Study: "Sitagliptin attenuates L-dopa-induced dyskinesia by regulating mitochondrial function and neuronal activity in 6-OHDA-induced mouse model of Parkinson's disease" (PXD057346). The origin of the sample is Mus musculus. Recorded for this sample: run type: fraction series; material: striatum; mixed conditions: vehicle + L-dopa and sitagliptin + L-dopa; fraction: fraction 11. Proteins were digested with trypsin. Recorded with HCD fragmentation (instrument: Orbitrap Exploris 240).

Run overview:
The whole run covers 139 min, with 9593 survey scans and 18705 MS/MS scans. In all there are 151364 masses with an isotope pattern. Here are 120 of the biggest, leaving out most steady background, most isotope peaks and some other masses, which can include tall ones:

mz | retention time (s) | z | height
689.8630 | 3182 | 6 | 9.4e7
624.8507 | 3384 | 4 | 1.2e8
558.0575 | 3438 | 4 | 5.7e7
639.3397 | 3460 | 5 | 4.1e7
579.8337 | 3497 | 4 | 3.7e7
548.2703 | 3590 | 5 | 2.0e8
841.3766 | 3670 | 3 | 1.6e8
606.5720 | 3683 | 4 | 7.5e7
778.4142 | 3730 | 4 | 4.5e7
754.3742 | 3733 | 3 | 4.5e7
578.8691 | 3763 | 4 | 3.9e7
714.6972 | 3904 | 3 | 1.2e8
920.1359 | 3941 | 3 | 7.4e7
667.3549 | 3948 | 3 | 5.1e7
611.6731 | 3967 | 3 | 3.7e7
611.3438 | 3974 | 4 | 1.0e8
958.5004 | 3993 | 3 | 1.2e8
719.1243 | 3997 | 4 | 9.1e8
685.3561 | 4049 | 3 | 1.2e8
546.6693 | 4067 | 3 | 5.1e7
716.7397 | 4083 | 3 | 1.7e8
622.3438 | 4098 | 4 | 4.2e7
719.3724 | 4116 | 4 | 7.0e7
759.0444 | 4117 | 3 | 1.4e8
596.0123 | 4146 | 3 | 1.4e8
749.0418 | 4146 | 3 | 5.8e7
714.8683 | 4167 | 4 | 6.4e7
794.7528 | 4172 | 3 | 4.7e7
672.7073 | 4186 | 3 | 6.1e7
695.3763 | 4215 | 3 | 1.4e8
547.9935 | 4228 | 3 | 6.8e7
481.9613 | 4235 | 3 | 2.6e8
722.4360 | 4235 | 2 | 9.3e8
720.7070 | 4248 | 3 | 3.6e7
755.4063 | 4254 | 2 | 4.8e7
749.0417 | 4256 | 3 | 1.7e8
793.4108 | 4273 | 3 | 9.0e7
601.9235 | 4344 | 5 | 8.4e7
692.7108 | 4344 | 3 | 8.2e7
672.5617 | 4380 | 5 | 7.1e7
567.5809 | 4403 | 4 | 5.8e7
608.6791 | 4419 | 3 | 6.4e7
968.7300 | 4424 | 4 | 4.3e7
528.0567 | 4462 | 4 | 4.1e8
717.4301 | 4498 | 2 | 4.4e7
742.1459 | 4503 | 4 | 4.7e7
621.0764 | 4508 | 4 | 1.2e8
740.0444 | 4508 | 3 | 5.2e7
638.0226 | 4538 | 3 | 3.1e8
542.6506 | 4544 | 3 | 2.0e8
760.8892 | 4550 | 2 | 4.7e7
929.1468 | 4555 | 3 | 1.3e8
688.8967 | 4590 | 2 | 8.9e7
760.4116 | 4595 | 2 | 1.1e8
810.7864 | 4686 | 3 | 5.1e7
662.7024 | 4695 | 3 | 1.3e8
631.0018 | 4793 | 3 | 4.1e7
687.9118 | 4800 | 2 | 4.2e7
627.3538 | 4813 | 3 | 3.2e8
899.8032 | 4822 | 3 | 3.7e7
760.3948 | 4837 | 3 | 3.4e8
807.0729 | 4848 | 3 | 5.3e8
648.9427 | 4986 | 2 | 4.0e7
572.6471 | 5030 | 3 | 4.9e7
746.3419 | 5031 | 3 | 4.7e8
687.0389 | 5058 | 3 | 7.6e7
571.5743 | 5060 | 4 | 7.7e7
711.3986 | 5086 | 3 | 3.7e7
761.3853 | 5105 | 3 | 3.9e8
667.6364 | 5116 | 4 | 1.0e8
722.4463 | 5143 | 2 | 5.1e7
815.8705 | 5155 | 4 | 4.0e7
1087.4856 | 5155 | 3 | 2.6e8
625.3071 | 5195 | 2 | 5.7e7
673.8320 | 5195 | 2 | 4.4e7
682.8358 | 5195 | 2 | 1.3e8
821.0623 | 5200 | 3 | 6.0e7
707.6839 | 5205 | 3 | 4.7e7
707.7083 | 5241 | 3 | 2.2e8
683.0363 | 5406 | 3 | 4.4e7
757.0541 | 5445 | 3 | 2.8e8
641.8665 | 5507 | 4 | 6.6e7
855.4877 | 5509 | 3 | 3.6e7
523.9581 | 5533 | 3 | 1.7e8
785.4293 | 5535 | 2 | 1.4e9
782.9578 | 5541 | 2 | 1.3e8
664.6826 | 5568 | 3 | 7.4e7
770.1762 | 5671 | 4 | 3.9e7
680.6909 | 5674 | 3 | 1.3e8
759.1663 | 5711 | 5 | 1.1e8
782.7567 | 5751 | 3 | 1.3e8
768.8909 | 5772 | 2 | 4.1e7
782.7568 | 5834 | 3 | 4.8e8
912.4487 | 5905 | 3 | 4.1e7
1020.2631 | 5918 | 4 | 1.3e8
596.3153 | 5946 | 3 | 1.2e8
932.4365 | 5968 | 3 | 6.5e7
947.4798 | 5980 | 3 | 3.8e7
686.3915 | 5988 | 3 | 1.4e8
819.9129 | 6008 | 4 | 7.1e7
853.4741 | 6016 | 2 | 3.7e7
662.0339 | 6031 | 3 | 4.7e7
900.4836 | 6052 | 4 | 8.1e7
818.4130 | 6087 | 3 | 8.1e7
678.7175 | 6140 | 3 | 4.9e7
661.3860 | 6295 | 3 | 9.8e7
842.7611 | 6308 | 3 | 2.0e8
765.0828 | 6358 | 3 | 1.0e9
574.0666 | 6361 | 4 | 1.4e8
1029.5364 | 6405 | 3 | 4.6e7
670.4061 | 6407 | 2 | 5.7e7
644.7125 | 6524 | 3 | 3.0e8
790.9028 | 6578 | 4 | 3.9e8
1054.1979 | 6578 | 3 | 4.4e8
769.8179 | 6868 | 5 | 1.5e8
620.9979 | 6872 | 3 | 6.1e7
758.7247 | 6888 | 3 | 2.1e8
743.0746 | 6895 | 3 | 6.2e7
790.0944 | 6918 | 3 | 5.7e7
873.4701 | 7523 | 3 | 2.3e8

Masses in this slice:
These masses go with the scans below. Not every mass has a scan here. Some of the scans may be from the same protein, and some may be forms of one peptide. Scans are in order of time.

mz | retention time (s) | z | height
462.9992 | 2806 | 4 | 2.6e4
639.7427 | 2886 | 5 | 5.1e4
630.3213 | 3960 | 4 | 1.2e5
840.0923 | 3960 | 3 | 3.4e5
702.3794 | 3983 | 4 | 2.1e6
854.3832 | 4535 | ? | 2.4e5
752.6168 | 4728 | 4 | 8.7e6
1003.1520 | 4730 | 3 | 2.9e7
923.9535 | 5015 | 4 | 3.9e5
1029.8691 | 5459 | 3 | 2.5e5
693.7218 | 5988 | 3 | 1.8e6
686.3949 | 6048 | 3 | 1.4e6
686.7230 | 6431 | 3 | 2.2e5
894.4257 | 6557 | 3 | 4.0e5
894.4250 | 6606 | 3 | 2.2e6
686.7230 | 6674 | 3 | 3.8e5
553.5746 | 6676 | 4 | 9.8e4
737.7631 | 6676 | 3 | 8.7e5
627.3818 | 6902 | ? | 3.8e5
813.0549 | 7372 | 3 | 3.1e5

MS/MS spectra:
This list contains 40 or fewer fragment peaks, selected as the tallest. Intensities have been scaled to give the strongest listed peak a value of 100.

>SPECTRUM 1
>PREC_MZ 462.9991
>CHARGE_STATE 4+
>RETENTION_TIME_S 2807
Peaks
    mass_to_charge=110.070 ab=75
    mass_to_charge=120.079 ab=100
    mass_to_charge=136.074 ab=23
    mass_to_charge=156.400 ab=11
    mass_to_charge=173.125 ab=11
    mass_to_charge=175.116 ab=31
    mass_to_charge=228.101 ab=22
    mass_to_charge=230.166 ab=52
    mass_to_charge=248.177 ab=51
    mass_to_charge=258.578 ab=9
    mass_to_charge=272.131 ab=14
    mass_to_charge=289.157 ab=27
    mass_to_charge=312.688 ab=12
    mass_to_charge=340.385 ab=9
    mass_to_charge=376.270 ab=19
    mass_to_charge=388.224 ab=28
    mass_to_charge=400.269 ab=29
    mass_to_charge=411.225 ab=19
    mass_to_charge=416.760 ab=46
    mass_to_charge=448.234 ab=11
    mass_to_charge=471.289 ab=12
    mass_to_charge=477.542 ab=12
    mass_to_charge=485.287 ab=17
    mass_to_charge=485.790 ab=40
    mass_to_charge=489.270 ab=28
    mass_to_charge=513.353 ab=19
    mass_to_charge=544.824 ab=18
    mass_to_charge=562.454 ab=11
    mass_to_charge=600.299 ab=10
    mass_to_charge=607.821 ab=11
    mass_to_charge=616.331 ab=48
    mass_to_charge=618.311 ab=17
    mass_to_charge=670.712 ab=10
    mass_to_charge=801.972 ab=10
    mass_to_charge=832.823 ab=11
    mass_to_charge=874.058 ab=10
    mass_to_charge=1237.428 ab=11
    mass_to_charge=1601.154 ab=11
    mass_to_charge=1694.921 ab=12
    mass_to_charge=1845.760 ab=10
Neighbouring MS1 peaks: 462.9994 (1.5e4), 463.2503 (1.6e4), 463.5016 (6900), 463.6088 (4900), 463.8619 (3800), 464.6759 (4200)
Proposed peptide: [TMT6plex]-LGLYRHFDETVNR (confidence 99%)
Matched peaks:
110.070: H immonium
120.079: F immonium
136.074: Y immonium
175.116: y1
230.166: whole tag
272.131: y2-NH3
289.157: y2
388.224: y3
400.269: b2
411.225: b8+++
416.760: b5++
485.287: b6++
489.270: y4
513.353: b3
600.299: y5-H2O
607.821: b8-NH3++
616.331: b8++
618.311: y5

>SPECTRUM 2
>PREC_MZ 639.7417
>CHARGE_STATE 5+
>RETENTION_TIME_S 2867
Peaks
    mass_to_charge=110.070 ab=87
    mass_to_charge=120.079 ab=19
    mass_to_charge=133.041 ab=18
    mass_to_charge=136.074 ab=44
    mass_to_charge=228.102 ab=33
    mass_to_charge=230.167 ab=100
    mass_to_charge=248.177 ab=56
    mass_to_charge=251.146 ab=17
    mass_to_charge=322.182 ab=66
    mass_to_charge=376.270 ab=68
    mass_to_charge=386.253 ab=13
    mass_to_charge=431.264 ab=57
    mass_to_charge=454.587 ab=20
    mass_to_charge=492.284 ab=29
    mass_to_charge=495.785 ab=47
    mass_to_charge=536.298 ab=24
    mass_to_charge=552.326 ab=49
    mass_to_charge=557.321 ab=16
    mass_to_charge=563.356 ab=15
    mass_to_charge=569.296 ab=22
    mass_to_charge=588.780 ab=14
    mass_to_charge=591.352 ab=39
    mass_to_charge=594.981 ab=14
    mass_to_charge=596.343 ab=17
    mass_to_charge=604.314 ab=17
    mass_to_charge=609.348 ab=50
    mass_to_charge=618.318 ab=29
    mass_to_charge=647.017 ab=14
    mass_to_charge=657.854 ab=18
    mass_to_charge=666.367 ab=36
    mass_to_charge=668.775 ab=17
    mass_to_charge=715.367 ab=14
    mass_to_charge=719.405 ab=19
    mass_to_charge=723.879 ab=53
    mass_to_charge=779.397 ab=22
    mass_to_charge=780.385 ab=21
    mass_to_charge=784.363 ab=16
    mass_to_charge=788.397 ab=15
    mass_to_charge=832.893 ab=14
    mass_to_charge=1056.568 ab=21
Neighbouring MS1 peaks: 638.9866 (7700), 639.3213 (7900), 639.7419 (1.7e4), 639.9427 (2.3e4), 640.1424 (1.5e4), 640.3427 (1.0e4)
Proposed peptide: LAHLGVQIK[TMT6plex]GEDEEDNNLEVRETK[TMT6plex] (confidence 90%)
Matched peaks:
110.070: H immonium
230.167: whole tag
251.146: internal-HL
322.182: b3
376.270: y1
431.264: y5++
492.284: b5
495.785: y6++
552.326: y7++
563.356: a6
591.352: b6
609.348: y8++
657.854: y9-NH3++
666.367: y9++
715.367: y10-NH3++
719.405: b7
723.879: y10++
779.397: y11-H2O++
788.397: y11++

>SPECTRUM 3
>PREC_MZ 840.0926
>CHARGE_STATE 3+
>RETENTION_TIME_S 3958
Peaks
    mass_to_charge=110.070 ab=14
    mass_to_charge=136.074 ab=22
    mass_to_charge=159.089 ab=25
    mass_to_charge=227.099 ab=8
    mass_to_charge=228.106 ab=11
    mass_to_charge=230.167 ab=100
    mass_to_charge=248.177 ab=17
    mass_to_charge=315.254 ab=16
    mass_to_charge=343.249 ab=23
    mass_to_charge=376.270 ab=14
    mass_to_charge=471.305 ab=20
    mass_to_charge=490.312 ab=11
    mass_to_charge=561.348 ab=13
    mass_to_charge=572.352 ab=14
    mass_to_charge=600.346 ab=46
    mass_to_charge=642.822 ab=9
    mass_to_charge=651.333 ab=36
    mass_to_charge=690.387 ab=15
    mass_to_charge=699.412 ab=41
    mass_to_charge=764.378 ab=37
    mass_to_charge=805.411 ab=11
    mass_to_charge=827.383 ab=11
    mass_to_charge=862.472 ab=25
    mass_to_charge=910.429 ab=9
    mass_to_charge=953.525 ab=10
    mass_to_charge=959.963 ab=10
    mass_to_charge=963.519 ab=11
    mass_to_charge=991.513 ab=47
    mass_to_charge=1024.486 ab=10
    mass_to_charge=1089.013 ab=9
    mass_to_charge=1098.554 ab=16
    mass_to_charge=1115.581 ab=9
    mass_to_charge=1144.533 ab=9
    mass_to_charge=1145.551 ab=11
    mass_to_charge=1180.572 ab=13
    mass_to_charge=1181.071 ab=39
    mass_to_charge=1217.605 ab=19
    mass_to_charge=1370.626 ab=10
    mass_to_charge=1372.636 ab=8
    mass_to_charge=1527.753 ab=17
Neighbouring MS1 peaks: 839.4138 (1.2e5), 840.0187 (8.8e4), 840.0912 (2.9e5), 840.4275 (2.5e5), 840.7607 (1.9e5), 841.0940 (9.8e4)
Proposed peptide: [TMT6plex]-LQEVYEPEWPGRDEANK[TMT6plex] (confidence 99%)
Matched peaks:
136.074: Y immonium
159.089: W immonium
227.099: internal-EP
230.167: whole tag
315.254: a1
343.249: b1
376.270: y1
471.305: b2
490.312: y2
561.348: y3
572.352: a3
600.346: b3
642.822: y9-NH3++
651.333: y9++
690.387: y4
699.412: b4
764.378: y11++
805.411: y5
862.472: b5
910.429: y13++
959.963: y14++
963.519: a6
991.513: b6
1024.486: y15++
1098.554: y8-NH3
1115.581: y8
1217.605: b8
1527.753: y11

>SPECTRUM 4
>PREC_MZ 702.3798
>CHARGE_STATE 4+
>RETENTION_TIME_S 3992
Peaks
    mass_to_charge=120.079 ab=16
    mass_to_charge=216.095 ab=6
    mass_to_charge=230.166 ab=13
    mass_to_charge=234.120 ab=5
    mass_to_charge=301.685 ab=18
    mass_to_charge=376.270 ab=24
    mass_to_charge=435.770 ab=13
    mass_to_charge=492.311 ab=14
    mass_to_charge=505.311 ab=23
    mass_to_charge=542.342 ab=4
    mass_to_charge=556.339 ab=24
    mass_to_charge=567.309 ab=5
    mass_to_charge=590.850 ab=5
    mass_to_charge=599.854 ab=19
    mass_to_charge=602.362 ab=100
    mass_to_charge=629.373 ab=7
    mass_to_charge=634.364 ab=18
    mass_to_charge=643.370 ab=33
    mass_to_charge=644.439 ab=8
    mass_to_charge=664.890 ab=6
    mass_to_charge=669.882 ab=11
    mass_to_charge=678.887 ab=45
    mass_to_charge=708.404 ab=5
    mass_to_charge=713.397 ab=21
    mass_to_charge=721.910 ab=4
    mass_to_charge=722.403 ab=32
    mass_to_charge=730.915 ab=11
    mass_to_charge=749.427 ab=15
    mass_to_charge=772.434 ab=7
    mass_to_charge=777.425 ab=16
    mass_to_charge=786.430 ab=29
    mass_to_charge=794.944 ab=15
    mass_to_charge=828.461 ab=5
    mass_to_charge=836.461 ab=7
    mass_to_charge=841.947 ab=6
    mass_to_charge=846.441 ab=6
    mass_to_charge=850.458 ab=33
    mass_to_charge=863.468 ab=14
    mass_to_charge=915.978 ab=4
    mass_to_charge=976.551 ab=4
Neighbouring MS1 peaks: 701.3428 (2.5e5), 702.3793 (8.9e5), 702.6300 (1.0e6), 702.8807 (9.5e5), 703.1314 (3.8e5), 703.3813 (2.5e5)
Proposed peptide: [TMT6plex]-GK[TMT6plex]PELQSSASQQMLNFPEK[TMT6plex] (confidence 99%)
Matched peaks:
120.079: F immonium
216.095: internal-QS
230.166: whole tag
301.685: y3++
376.270: y1
435.770: b4++
492.311: b5++
505.311: y2
556.339: b6++
590.850: b7-H2O++
599.854: b7++
602.362: y3
634.364: b8-H2O++
643.370: b8++
644.439: b2
669.882: b9-H2O++
678.887: b9++
713.397: b10-H2O++
722.403: b10++
749.427: y4
777.425: b11-H2O++
786.430: b11++
841.947: b12-NH3++
846.441: y5-NH3
850.458: b12++
863.468: y5
915.978: b13++
976.551: y6

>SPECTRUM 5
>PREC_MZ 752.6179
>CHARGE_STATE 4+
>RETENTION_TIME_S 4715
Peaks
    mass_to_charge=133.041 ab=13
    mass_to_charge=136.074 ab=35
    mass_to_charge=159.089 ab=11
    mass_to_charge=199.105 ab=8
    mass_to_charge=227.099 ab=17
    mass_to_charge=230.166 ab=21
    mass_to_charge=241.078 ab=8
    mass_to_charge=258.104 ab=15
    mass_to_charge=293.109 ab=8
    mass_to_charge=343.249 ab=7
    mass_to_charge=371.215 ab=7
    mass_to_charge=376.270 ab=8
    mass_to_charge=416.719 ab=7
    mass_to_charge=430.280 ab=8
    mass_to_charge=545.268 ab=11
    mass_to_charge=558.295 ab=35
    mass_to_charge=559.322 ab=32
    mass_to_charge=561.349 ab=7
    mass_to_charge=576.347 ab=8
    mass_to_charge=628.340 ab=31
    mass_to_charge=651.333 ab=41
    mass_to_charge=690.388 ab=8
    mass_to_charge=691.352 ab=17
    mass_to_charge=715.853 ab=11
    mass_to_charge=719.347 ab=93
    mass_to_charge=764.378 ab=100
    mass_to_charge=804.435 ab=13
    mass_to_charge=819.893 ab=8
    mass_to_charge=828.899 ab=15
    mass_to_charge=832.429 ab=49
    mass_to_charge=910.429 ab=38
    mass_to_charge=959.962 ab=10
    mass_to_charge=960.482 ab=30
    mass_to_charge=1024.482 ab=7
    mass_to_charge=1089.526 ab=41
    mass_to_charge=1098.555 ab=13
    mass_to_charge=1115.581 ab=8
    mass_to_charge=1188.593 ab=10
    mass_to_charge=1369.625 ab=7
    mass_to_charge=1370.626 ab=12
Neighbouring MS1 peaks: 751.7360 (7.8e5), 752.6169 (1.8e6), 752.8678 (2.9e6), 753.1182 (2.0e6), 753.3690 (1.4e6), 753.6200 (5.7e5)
Compared with scan 3, the neutral mass is about 489.19 Da heavier. Recurring here: scan 3's y3, y4, y8, y9++, y11++, y13++, y14++ and y15++. Moved by the same mass: scan 3's b2 to 960.482 (b6 here), b3 to 1089.526 (b7 here), b4 to 1188.593 (b8 here).
Proposed peptide: [TMT6plex]-LSEC[Carbamidomethyl]LQEVYEPEWPGRDEANK[TMT6plex] (confidence 99%)
Matched peaks:
133.041: C(cam) immonium
136.074: Y immonium
159.089: W immonium
199.105: internal-EP-CO
227.099: internal-EP
230.166: whole tag
258.104: internal-QE
293.109: internal-YE
343.249: b1
376.270: y1
430.280: b2
558.295: y8++
559.322: b3
561.349: y3
651.333: y9++
690.388: y4
691.352: a4
715.853: y10++
719.347: b4
764.378: y11++
804.435: a5
819.893: y12-H2O++
828.899: y12++
832.429: b5
910.429: y13++
959.962: y14++
960.482: b6
1024.482: y15++
1089.526: b7
1098.555: y8-NH3
1115.581: y8
1188.593: b8

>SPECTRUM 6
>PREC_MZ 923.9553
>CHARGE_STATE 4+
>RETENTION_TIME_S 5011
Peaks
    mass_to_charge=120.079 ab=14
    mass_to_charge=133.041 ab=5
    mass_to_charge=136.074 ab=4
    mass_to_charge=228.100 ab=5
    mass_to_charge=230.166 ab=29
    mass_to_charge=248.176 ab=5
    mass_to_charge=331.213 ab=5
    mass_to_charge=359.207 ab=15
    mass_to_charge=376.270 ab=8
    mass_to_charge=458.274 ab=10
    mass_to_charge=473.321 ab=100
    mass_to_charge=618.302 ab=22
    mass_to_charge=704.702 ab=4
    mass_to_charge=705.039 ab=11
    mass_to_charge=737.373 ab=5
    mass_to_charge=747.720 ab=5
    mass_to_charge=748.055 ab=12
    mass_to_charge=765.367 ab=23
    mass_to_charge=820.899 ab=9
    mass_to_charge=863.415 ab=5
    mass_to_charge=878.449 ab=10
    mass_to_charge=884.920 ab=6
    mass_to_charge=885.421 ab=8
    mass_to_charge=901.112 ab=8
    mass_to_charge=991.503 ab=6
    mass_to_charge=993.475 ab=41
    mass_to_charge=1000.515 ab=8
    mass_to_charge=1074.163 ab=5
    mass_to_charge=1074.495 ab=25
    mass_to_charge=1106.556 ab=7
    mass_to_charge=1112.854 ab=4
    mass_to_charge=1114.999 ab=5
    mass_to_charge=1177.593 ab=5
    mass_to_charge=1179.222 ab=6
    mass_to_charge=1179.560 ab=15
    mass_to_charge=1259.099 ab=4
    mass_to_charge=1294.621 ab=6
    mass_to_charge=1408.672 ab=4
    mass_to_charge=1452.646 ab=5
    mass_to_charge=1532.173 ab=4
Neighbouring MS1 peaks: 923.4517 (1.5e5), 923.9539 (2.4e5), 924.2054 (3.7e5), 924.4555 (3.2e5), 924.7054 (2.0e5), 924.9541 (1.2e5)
Proposed peptide: [TMT6plex]-EVC[Carbamidomethyl]FIDIAC[Carbamidomethyl]DEIPERYYK[TMT6plex]ESEDPK[TMT6plex] (confidence 90%)
Matched peaks:
120.079: F immonium
133.041: C(cam) immonium
136.074: Y immonium
230.166: whole tag
331.213: a1
359.207: b1
376.270: y1
458.274: b2
473.321: y2
618.302: b3
704.702: y13+++
737.373: a4
747.720: y14+++
748.055: y14+++ isotope
765.367: b4
878.449: b5
991.503: y12-NH3++
993.475: b6
1074.163: b22+++
1106.556: b7
1177.593: b8
1452.646: b10

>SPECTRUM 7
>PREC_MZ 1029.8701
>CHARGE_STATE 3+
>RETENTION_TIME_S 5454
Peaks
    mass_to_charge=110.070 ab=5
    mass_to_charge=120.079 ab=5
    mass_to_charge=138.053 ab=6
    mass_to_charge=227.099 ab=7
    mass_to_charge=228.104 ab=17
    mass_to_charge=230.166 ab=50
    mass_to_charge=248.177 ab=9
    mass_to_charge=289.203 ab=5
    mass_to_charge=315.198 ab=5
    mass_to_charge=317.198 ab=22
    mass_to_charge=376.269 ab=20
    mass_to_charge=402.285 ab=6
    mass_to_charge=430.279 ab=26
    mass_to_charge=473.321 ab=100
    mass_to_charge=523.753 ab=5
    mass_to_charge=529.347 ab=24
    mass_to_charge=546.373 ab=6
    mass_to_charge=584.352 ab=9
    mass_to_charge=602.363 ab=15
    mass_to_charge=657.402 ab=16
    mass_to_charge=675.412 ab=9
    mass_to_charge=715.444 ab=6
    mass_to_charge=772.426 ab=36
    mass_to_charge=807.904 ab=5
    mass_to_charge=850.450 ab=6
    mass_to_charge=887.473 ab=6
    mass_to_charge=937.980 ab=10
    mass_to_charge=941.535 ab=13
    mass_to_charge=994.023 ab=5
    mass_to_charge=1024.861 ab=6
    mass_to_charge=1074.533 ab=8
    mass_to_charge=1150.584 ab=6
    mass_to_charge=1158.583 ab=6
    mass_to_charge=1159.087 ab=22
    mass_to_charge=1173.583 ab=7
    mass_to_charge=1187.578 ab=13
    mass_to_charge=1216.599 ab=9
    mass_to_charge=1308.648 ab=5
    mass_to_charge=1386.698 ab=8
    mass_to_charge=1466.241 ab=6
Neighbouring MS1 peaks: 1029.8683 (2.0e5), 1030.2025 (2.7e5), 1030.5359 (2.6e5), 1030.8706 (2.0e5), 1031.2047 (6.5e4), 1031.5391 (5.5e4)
Proposed peptide: [TMT6plex]-SLVQN[Deamidated]NC[Carbamidomethyl]LSRPNIFLC[Carbamidomethyl]PEIEPK[TMT6plex] (confidence 98%)
Matched peaks:
120.079: F immonium
227.099: internal-PE
230.166: whole tag
289.203: a1
317.198: b1
376.269: y1
402.285: a2
430.279: b2
473.321: y2
529.347: b3
584.352: y3-H2O
602.363: y3
657.402: b4
715.444: y4
772.426: b5
941.535: y6
994.023: b15++
1158.583: y17++

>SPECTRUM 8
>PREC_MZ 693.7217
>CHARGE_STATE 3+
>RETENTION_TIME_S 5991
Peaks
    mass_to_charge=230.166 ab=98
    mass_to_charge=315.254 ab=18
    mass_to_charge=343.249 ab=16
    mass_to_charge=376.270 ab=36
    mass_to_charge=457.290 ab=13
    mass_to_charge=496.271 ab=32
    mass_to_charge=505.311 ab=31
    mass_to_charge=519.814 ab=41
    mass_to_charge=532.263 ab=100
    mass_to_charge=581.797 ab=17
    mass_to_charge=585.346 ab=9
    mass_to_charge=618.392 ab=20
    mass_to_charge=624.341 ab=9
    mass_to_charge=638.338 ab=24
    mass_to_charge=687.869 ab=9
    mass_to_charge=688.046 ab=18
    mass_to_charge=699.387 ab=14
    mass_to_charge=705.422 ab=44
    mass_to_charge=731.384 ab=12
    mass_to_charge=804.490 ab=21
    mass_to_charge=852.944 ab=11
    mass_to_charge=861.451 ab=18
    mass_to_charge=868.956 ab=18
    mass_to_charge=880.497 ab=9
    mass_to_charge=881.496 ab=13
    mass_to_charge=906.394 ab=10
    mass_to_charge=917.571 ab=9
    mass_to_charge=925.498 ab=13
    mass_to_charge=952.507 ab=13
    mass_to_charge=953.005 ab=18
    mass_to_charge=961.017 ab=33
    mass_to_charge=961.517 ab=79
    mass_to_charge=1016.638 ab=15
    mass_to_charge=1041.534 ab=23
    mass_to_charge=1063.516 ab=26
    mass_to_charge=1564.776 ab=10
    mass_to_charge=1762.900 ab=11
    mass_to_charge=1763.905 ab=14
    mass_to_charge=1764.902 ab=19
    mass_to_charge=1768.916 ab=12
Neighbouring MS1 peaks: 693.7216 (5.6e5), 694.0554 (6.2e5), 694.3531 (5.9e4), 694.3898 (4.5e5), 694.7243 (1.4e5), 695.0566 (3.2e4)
Proposed peptide: [TMT6plex]-LNQNLNDVLVSLEK[TMT6plex] with a sodium ion in place of a proton (+21.982 Da); the site is not settled (confidence 90%)
Matched peaks:
230.166: whole tag
315.254: a1
343.249: b1
376.270: y1
457.290: b2
505.311: y2
585.346: b3
618.392: y3
688.046: prec-NH3+++
699.387: b4
705.422: y4
804.490: y5
868.956: y13++
917.571: y6
1016.638: y7
1063.516: b7

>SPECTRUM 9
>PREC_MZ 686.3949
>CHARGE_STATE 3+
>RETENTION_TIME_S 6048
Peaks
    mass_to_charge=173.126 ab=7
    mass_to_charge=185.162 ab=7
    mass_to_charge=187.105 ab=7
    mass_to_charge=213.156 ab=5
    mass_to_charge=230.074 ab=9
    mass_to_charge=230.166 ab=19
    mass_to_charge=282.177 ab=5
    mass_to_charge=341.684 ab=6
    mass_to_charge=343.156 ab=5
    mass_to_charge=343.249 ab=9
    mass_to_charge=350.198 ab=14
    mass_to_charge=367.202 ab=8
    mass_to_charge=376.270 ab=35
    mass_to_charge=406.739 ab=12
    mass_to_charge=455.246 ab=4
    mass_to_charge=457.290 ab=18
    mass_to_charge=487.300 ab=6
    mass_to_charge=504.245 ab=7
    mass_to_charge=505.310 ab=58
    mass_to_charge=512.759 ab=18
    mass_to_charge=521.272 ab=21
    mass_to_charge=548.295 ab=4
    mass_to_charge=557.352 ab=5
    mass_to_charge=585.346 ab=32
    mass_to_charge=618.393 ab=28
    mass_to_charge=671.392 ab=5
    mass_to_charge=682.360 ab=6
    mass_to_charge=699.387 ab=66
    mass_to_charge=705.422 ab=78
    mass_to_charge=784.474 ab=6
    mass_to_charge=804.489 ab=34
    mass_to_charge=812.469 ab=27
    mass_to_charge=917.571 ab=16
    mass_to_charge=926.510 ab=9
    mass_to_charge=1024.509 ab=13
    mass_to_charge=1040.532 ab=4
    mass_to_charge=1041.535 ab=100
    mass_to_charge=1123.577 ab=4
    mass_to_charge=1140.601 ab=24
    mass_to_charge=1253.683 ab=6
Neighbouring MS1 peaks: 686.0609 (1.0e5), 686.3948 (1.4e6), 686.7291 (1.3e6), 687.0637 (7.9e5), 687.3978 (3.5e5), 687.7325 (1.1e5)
Compared with scan 8, this peptide measures about 21.98 Da lighter. Shared peaks include scan 8's b3, b4, y1, y2, y3, y4, y5 and y6. Shifted by that mass: that scan's b7 to 1041.535.
Proposed peptide: [TMT6plex]-LNQNLNDVLVSLEK[TMT6plex] (confidence 99%)
Matched peaks:
185.162: internal-VL-CO
187.105: internal-VS
213.156: internal-VL
230.074: internal-ND
230.166: whole tag
343.156: internal-LND
343.249: b1
376.270: y1
457.290: b2
487.300: y2-H2O
505.310: y2
557.352: a3
585.346: b3
618.393: y3
671.392: a4
682.360: b4-NH3
699.387: b4
705.422: y4
784.474: a5
804.489: y5
812.469: b5
917.571: y6
926.510: b6
1024.509: b7-NH3
1041.535: b7
1123.577: b8-NH3
1140.601: b8
1253.683: b9

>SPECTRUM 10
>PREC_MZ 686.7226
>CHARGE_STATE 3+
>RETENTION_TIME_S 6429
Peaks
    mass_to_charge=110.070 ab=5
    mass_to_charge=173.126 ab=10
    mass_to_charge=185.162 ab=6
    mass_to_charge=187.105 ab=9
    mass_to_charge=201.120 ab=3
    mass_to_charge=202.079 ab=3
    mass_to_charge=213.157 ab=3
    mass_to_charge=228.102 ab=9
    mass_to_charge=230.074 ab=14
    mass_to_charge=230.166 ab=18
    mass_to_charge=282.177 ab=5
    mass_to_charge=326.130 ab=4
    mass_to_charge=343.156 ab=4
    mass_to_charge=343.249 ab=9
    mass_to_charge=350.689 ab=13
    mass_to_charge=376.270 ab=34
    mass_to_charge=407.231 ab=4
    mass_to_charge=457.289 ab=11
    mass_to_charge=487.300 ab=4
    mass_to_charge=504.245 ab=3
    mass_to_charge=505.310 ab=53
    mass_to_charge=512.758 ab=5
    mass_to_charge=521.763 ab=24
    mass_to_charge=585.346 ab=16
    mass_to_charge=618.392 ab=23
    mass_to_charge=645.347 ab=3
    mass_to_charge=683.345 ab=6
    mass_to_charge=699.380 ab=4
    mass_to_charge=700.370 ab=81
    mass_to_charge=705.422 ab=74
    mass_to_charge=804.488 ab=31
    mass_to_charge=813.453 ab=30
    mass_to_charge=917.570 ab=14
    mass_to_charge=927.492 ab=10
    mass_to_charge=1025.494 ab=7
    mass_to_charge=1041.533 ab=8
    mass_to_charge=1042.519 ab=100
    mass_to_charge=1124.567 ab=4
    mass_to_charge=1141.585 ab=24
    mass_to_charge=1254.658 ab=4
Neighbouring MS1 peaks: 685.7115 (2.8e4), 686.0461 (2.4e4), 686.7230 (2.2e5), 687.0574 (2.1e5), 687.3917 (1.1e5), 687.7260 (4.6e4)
Relative to scan 9, the neutral mass is about 0.98 Da heavier. Recurring here: that scan's b2, b3, y1, y2, y3, y4, y5 and y6. Moved by the same mass: scan 9's b4 to 700.370, b5 to 813.453, b6 to 927.492, b7 to 1042.519, b8 to 1141.585.
Proposed peptide: [TMT6plex]-LNQN[Deamidated]LNDVLVSLEK[TMT6plex] (confidence 99%)
Matched peaks:
173.126: internal-SL-CO
185.162: internal-VL-CO
187.105: internal-VS
201.120: internal-SL
202.079: internal-ND-CO
213.157: internal-VL
230.074: internal-ND
230.166: whole tag
343.156: internal-N[Deamidated]LN
343.249: b1
376.270: y1
457.289: b2
487.300: y2-H2O
505.310: y2
585.346: b3
618.392: y3
683.345: b4-NH3
700.370: b4
705.422: y4
804.488: y5
813.453: b5
917.570: y6
927.492: b6
1025.494: b7-NH3
1042.519: b7
1124.567: b8-NH3
1141.585: b8
1254.658: b9

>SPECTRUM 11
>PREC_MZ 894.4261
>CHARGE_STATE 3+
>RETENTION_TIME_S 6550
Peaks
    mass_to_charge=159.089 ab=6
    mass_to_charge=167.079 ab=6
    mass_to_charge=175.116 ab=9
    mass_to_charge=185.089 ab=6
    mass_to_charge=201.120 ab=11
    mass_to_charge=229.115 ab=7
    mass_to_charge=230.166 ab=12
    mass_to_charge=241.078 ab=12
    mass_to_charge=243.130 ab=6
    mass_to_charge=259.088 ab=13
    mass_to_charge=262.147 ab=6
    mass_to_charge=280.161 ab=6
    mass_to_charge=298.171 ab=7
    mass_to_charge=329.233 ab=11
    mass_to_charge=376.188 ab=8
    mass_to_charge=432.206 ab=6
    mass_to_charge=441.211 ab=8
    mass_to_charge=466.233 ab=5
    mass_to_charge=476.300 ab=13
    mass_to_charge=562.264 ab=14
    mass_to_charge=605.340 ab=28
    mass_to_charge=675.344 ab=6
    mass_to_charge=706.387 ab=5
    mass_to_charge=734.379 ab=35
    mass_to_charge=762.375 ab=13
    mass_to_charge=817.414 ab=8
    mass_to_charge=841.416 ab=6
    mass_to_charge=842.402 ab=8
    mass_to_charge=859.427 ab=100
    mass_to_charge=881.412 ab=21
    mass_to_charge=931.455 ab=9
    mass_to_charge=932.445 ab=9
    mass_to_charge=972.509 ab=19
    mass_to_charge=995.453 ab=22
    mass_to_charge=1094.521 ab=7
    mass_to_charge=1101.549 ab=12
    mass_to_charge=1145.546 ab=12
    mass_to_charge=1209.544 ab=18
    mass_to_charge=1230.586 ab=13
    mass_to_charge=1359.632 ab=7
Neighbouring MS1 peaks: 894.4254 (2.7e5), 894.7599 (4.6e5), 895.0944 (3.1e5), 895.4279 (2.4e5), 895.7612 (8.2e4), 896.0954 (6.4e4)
Proposed peptide: [TMT6plex]-VFEEM[Oxidation]NVDLQ[Deamidated]EELPSLWNSR (confidence 90%) or [TMT6plex]-VFEEM[Oxidation]NVDLQEELPSLWNSR at M+1 (confidence 5%)
Matched peaks (first sequence):
159.089: W immonium
167.079: internal-PS-H2O
175.116: y1
185.089: internal-PS
201.120: internal-SL
229.115: internal-DL
230.166: whole tag
241.078: internal-EE-H2O
243.130: internal-LQ[Deamidated]
259.088: internal-EE
262.147: y2
280.161: internal-LPS-H2O
298.171: internal-LPS
329.233: b1
376.188: y3
476.300: b2
562.264: y4
605.340: b3
675.344: y5
706.387: a4
734.379: b4
762.375: y6
817.414: b5-CH4SO
841.416: y7-H2O
842.402: y7-NH3
859.427: y7
881.412: b5
931.455: b6-CH4SO
972.509: y8
995.453: b6
1094.521: b7
1101.549: y9
1145.546: b8-CH4SO
1209.544: b8
1230.586: y10
1359.632: y11

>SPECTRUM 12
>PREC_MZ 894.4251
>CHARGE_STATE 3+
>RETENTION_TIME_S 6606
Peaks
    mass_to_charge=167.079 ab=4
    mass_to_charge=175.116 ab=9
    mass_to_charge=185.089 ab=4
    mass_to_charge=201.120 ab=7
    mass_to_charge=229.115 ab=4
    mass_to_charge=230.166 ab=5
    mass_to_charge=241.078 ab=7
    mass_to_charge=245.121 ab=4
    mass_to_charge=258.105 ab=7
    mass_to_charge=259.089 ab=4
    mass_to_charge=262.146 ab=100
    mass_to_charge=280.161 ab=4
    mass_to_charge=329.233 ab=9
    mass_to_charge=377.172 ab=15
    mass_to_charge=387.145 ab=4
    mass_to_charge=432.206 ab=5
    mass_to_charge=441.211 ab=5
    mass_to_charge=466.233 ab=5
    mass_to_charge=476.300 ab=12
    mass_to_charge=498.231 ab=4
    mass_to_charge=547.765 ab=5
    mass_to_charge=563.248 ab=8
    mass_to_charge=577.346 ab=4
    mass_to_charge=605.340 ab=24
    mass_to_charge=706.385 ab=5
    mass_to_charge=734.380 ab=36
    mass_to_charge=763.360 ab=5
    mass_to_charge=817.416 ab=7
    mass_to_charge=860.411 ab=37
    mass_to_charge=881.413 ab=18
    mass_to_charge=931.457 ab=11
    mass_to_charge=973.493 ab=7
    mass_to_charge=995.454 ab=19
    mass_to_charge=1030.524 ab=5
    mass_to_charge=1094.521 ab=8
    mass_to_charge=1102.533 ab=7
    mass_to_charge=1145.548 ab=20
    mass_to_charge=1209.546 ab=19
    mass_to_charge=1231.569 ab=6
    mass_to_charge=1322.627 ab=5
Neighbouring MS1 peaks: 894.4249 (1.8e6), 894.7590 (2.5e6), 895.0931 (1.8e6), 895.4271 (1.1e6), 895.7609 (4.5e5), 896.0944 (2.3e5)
The same precursor as scan 11. A modification may sit on another residue here, which would move the fragments between the two sites. Shared peaks include that scan's b3, b4, b5, b6, b7, b8, y1 and y2.
Proposed peptide: [TMT6plex]-VFEEM[Oxidation]NVDLQEELPSLWN[Deamidated]SR (confidence 99%)
Matched peaks:
167.079: internal-PS-H2O
175.116: y1
185.089: internal-PS
201.120: internal-SL
229.115: internal-DL
230.166: whole tag
241.078: internal-EE-H2O
245.121: y2-NH3
258.105: internal-QE
259.089: internal-EE
262.146: y2
329.233: b1
377.172: y3
387.145: internal-QEE
476.300: b2
563.248: y4
577.346: a3
605.340: b3
706.385: a4
734.380: b4
763.360: y6
817.416: b5-CH4SO
860.411: y7
881.413: b5
931.457: b6-CH4SO
973.493: y8
995.454: b6
1030.524: b7-CH4SO
1094.521: b7
1102.533: y9
1145.548: b8-CH4SO
1209.546: b8
1231.569: y10
1322.627: b9

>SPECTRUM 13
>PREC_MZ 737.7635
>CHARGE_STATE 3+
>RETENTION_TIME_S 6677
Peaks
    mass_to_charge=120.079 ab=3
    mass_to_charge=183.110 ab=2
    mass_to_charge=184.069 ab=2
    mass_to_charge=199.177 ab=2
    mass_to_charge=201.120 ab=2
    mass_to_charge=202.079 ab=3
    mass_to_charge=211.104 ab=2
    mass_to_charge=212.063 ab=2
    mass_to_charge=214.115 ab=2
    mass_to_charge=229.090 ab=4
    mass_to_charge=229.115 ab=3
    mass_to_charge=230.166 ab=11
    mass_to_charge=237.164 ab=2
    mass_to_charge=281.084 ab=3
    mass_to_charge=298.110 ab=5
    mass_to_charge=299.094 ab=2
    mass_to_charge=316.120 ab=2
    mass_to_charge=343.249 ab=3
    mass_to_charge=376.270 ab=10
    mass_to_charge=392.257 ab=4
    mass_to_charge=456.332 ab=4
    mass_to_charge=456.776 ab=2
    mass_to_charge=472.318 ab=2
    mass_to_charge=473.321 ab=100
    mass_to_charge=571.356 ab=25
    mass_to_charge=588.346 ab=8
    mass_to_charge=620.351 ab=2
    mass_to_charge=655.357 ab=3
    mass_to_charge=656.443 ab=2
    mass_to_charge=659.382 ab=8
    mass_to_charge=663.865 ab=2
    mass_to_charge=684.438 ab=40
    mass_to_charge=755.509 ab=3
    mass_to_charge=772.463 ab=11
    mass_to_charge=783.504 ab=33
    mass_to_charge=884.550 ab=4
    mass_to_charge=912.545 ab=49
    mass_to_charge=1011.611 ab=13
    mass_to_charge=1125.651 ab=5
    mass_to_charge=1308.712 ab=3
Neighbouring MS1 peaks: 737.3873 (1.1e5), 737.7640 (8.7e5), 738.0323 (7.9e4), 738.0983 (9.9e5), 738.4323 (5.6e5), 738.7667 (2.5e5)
Proposed peptide: [TMT6plex]-LLDLVEVNNSILADPK[TMT6plex] (confidence 99%)
Matched peaks:
183.110: internal-SI-H2O
184.069: internal-NS-H2O
201.120: internal-SI
202.079: internal-NS
214.115: internal-VN
229.090: internal-NN
229.115: internal-LD
230.166: whole tag
237.164: y2++
298.110: internal-NNS-H2O
316.120: internal-NNS
343.249: b1
376.270: y1
456.332: b2
473.321: y2
571.356: b3
588.346: y3
656.443: a4
659.382: y4
684.438: b4
755.509: a5
772.463: y5
783.504: b5
884.550: a6
912.545: b6
1011.611: b7
1125.651: b8
1308.712: b10-H2O

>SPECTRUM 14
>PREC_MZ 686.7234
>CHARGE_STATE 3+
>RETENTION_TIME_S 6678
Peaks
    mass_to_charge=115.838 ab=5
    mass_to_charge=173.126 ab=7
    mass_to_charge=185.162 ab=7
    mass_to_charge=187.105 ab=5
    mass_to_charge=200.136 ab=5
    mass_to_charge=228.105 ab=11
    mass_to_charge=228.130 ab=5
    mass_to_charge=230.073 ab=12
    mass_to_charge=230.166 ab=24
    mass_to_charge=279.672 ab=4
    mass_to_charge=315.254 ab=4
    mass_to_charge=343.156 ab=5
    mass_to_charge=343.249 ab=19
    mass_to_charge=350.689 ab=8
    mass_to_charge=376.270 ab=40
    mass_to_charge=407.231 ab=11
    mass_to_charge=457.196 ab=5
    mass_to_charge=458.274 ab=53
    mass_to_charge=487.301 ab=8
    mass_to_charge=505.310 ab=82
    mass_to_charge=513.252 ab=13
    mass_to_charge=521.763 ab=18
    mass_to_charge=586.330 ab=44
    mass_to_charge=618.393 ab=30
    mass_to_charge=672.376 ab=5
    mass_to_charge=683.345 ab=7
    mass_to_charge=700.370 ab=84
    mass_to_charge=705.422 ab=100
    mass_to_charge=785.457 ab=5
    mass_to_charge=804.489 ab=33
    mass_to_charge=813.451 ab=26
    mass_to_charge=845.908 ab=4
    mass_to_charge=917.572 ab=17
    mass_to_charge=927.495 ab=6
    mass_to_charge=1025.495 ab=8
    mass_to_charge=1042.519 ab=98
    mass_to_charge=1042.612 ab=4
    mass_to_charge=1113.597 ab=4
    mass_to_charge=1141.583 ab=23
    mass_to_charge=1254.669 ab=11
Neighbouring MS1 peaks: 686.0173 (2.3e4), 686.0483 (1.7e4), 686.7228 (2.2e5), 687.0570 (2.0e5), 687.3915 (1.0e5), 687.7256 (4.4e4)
Same precursor as scan 10, but 4 min later. A modification may sit on another residue here, which would move the fragments between the two sites. Recurring here: scan 10's b8, b9, y1, y2, y3, y4, y5 and y6.
Proposed peptide: [TMT6plex]-LN[Deamidated]QNLNDVLVSLEK[TMT6plex] (confidence 99%)
Matched peaks:
187.105: internal-VS
200.136: internal-NL-CO
228.130: internal-NL
230.073: internal-ND
230.166: whole tag
315.254: a1
343.156: internal-LND
343.249: b1
376.270: y1
457.196: internal-NLND
458.274: b2
487.301: y2-H2O
505.310: y2
586.330: b3
618.393: y3
672.376: a4
683.345: b4-NH3
700.370: b4
705.422: y4
785.457: a5
804.489: y5
813.451: b5
917.572: y6
927.495: b6
1025.495: b7-NH3
1042.519: b7
1113.597: a8
1141.583: b8
1254.669: b9

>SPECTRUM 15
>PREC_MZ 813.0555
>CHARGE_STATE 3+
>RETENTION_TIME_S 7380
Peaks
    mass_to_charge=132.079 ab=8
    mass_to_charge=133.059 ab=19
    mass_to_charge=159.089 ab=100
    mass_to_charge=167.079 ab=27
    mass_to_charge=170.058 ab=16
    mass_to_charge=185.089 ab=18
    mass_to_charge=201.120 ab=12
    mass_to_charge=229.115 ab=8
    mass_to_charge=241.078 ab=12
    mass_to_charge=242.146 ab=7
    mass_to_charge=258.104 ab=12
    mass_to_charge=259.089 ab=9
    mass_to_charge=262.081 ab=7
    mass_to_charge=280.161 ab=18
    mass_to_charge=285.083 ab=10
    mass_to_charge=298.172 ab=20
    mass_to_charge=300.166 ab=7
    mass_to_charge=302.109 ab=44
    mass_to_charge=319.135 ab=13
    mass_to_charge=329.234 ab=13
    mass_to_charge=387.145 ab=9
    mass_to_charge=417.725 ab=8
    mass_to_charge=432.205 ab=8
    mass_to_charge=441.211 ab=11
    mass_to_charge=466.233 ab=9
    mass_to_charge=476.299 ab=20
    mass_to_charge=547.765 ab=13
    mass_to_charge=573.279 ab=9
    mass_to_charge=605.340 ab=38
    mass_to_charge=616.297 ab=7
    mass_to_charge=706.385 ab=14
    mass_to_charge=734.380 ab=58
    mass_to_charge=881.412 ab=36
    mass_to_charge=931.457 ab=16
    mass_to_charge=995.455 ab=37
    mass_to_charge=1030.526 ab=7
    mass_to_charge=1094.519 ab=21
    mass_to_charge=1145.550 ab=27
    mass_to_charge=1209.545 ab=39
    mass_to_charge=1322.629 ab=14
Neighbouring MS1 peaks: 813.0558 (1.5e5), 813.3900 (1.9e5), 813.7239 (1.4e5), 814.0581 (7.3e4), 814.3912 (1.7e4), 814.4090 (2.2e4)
Relative to scan 12, this peptide measures about 244.11 Da lighter. Recurring here: that scan's b2, b3, b4, b5, b6, b7, b8 and b9. Shifted by that mass: scan 12's y3 to 133.059 (y1 here), y4 to 319.135 (y2 here), y7 to 616.297 (y5 here).
Proposed peptide: [TMT6plex]-VFEEM[Oxidation]NVDLQEELPSLWN (confidence 99%)
Matched peaks:
133.059: y1
159.089: W immonium
167.079: internal-PS-H2O
185.089: internal-PS
201.120: internal-SL
229.115: internal-DL
241.078: internal-EE-H2O
242.146: internal-LQ
258.104: internal-QE
259.089: internal-EE
262.081: internal-M[Oxidation]N
280.161: internal-LPS-H2O
298.172: internal-LPS
300.166: internal-LW
302.109: y2-NH3
319.135: y2
329.234: b1
387.145: internal-QEE
476.299: b2
605.340: b3
616.297: y5
706.385: a4
734.380: b4
881.412: b5
931.457: b6-CH4SO
995.455: b6
1030.526: b7-CH4SO
1094.519: b7
1145.550: b8-CH4SO
1209.545: b8
1322.629: b9

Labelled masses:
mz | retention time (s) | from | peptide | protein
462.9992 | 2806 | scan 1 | [TMT6plex]-LGLYRHFDETVNR | Rpn1
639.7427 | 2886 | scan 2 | LAHLGVQIK[TMT6plex]GEDEEDNNLEVRETK[TMT6plex] | Rpn1
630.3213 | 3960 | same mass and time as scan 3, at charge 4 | [TMT6plex]-LQEVYEPEWPGRDEANK[TMT6plex] | Bin1
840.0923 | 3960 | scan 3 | [TMT6plex]-LQEVYEPEWPGRDEANK[TMT6plex] | Bin1
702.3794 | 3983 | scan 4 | [TMT6plex]-GK[TMT6plex]PELQSSASQQMLNFPEK[TMT6plex] | a variant or close relative of Smarcc2
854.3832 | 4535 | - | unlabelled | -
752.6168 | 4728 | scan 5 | [TMT6plex]-LSEC[Carbamidomethyl]LQEVYEPEWPGRDEANK[TMT6plex] | Bin1
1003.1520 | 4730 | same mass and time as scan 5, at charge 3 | [TMT6plex]-LSEC[Carbamidomethyl]LQEVYEPEWPGRDEANK[TMT6plex] | Bin1
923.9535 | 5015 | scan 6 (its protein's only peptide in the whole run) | [TMT6plex]-EVC[Carbamidomethyl]FIDIAC[Carbamidomethyl]DEIPERYYK[TMT6plex]ESEDPK[TMT6plex] | Pitpnc1 (rests on one peptide)
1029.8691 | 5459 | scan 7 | [TMT6plex]-SLVQN[Deamidated]NC[Carbamidomethyl]LSRPNIFLC[Carbamidomethyl]PEIEPK[TMT6plex] | Smarcc2
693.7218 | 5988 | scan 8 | [TMT6plex]-LNQNLNDVLVSLEK[TMT6plex] and a sodium ion in place of a proton (+21.982 Da), position not fixed by the fragments | Bin1
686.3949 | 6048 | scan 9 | [TMT6plex]-LNQNLNDVLVSLEK[TMT6plex] | Bin1
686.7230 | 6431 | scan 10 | [TMT6plex]-LNQN[Deamidated]LNDVLVSLEK[TMT6plex] | Bin1
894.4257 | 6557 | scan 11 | [TMT6plex]-VFEEM[Oxidation]NVDLQ[Deamidated]EELPSLWNSR | Bin1
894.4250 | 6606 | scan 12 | [TMT6plex]-VFEEM[Oxidation]NVDLQEELPSLWN[Deamidated]SR | Bin1
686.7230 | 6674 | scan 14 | [TMT6plex]-LN[Deamidated]QNLNDVLVSLEK[TMT6plex] | Bin1
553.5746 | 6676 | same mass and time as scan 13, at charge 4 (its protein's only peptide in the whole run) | [TMT6plex]-LLDLVEVNNSILADPK[TMT6plex] | Mtfmt (rests on one peptide)
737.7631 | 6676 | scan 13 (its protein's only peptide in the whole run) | [TMT6plex]-LLDLVEVNNSILADPK[TMT6plex] | Mtfmt (rests on one peptide)
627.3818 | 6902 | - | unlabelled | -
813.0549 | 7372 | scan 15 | [TMT6plex]-VFEEM[Oxidation]NVDLQEELPSLWN | Bin1

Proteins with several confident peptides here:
- Scans 1 and 2: 2 peptides of Dolichyl-diphosphooligosaccharide--protein glycosyltransferase subunit 1 (Rpn1, Q91YQ5). These scans cover residues 82-105 and 491-503 of its 608 residues.
- Scans 3, 5, 8, 9, 10, 11, 12, 14 and 15: 5 peptides of Myc box-dependent-interacting protein 1 (Bin1, O08539). These scans cover residues 82-102, 215-234 and 259-272 of its 588 residues.
- Scans 4 and 7: 2 peptides of SWI/SNF complex subunit SMARCC2 (Smarcc2, Q6PDG5) or of its close relatives.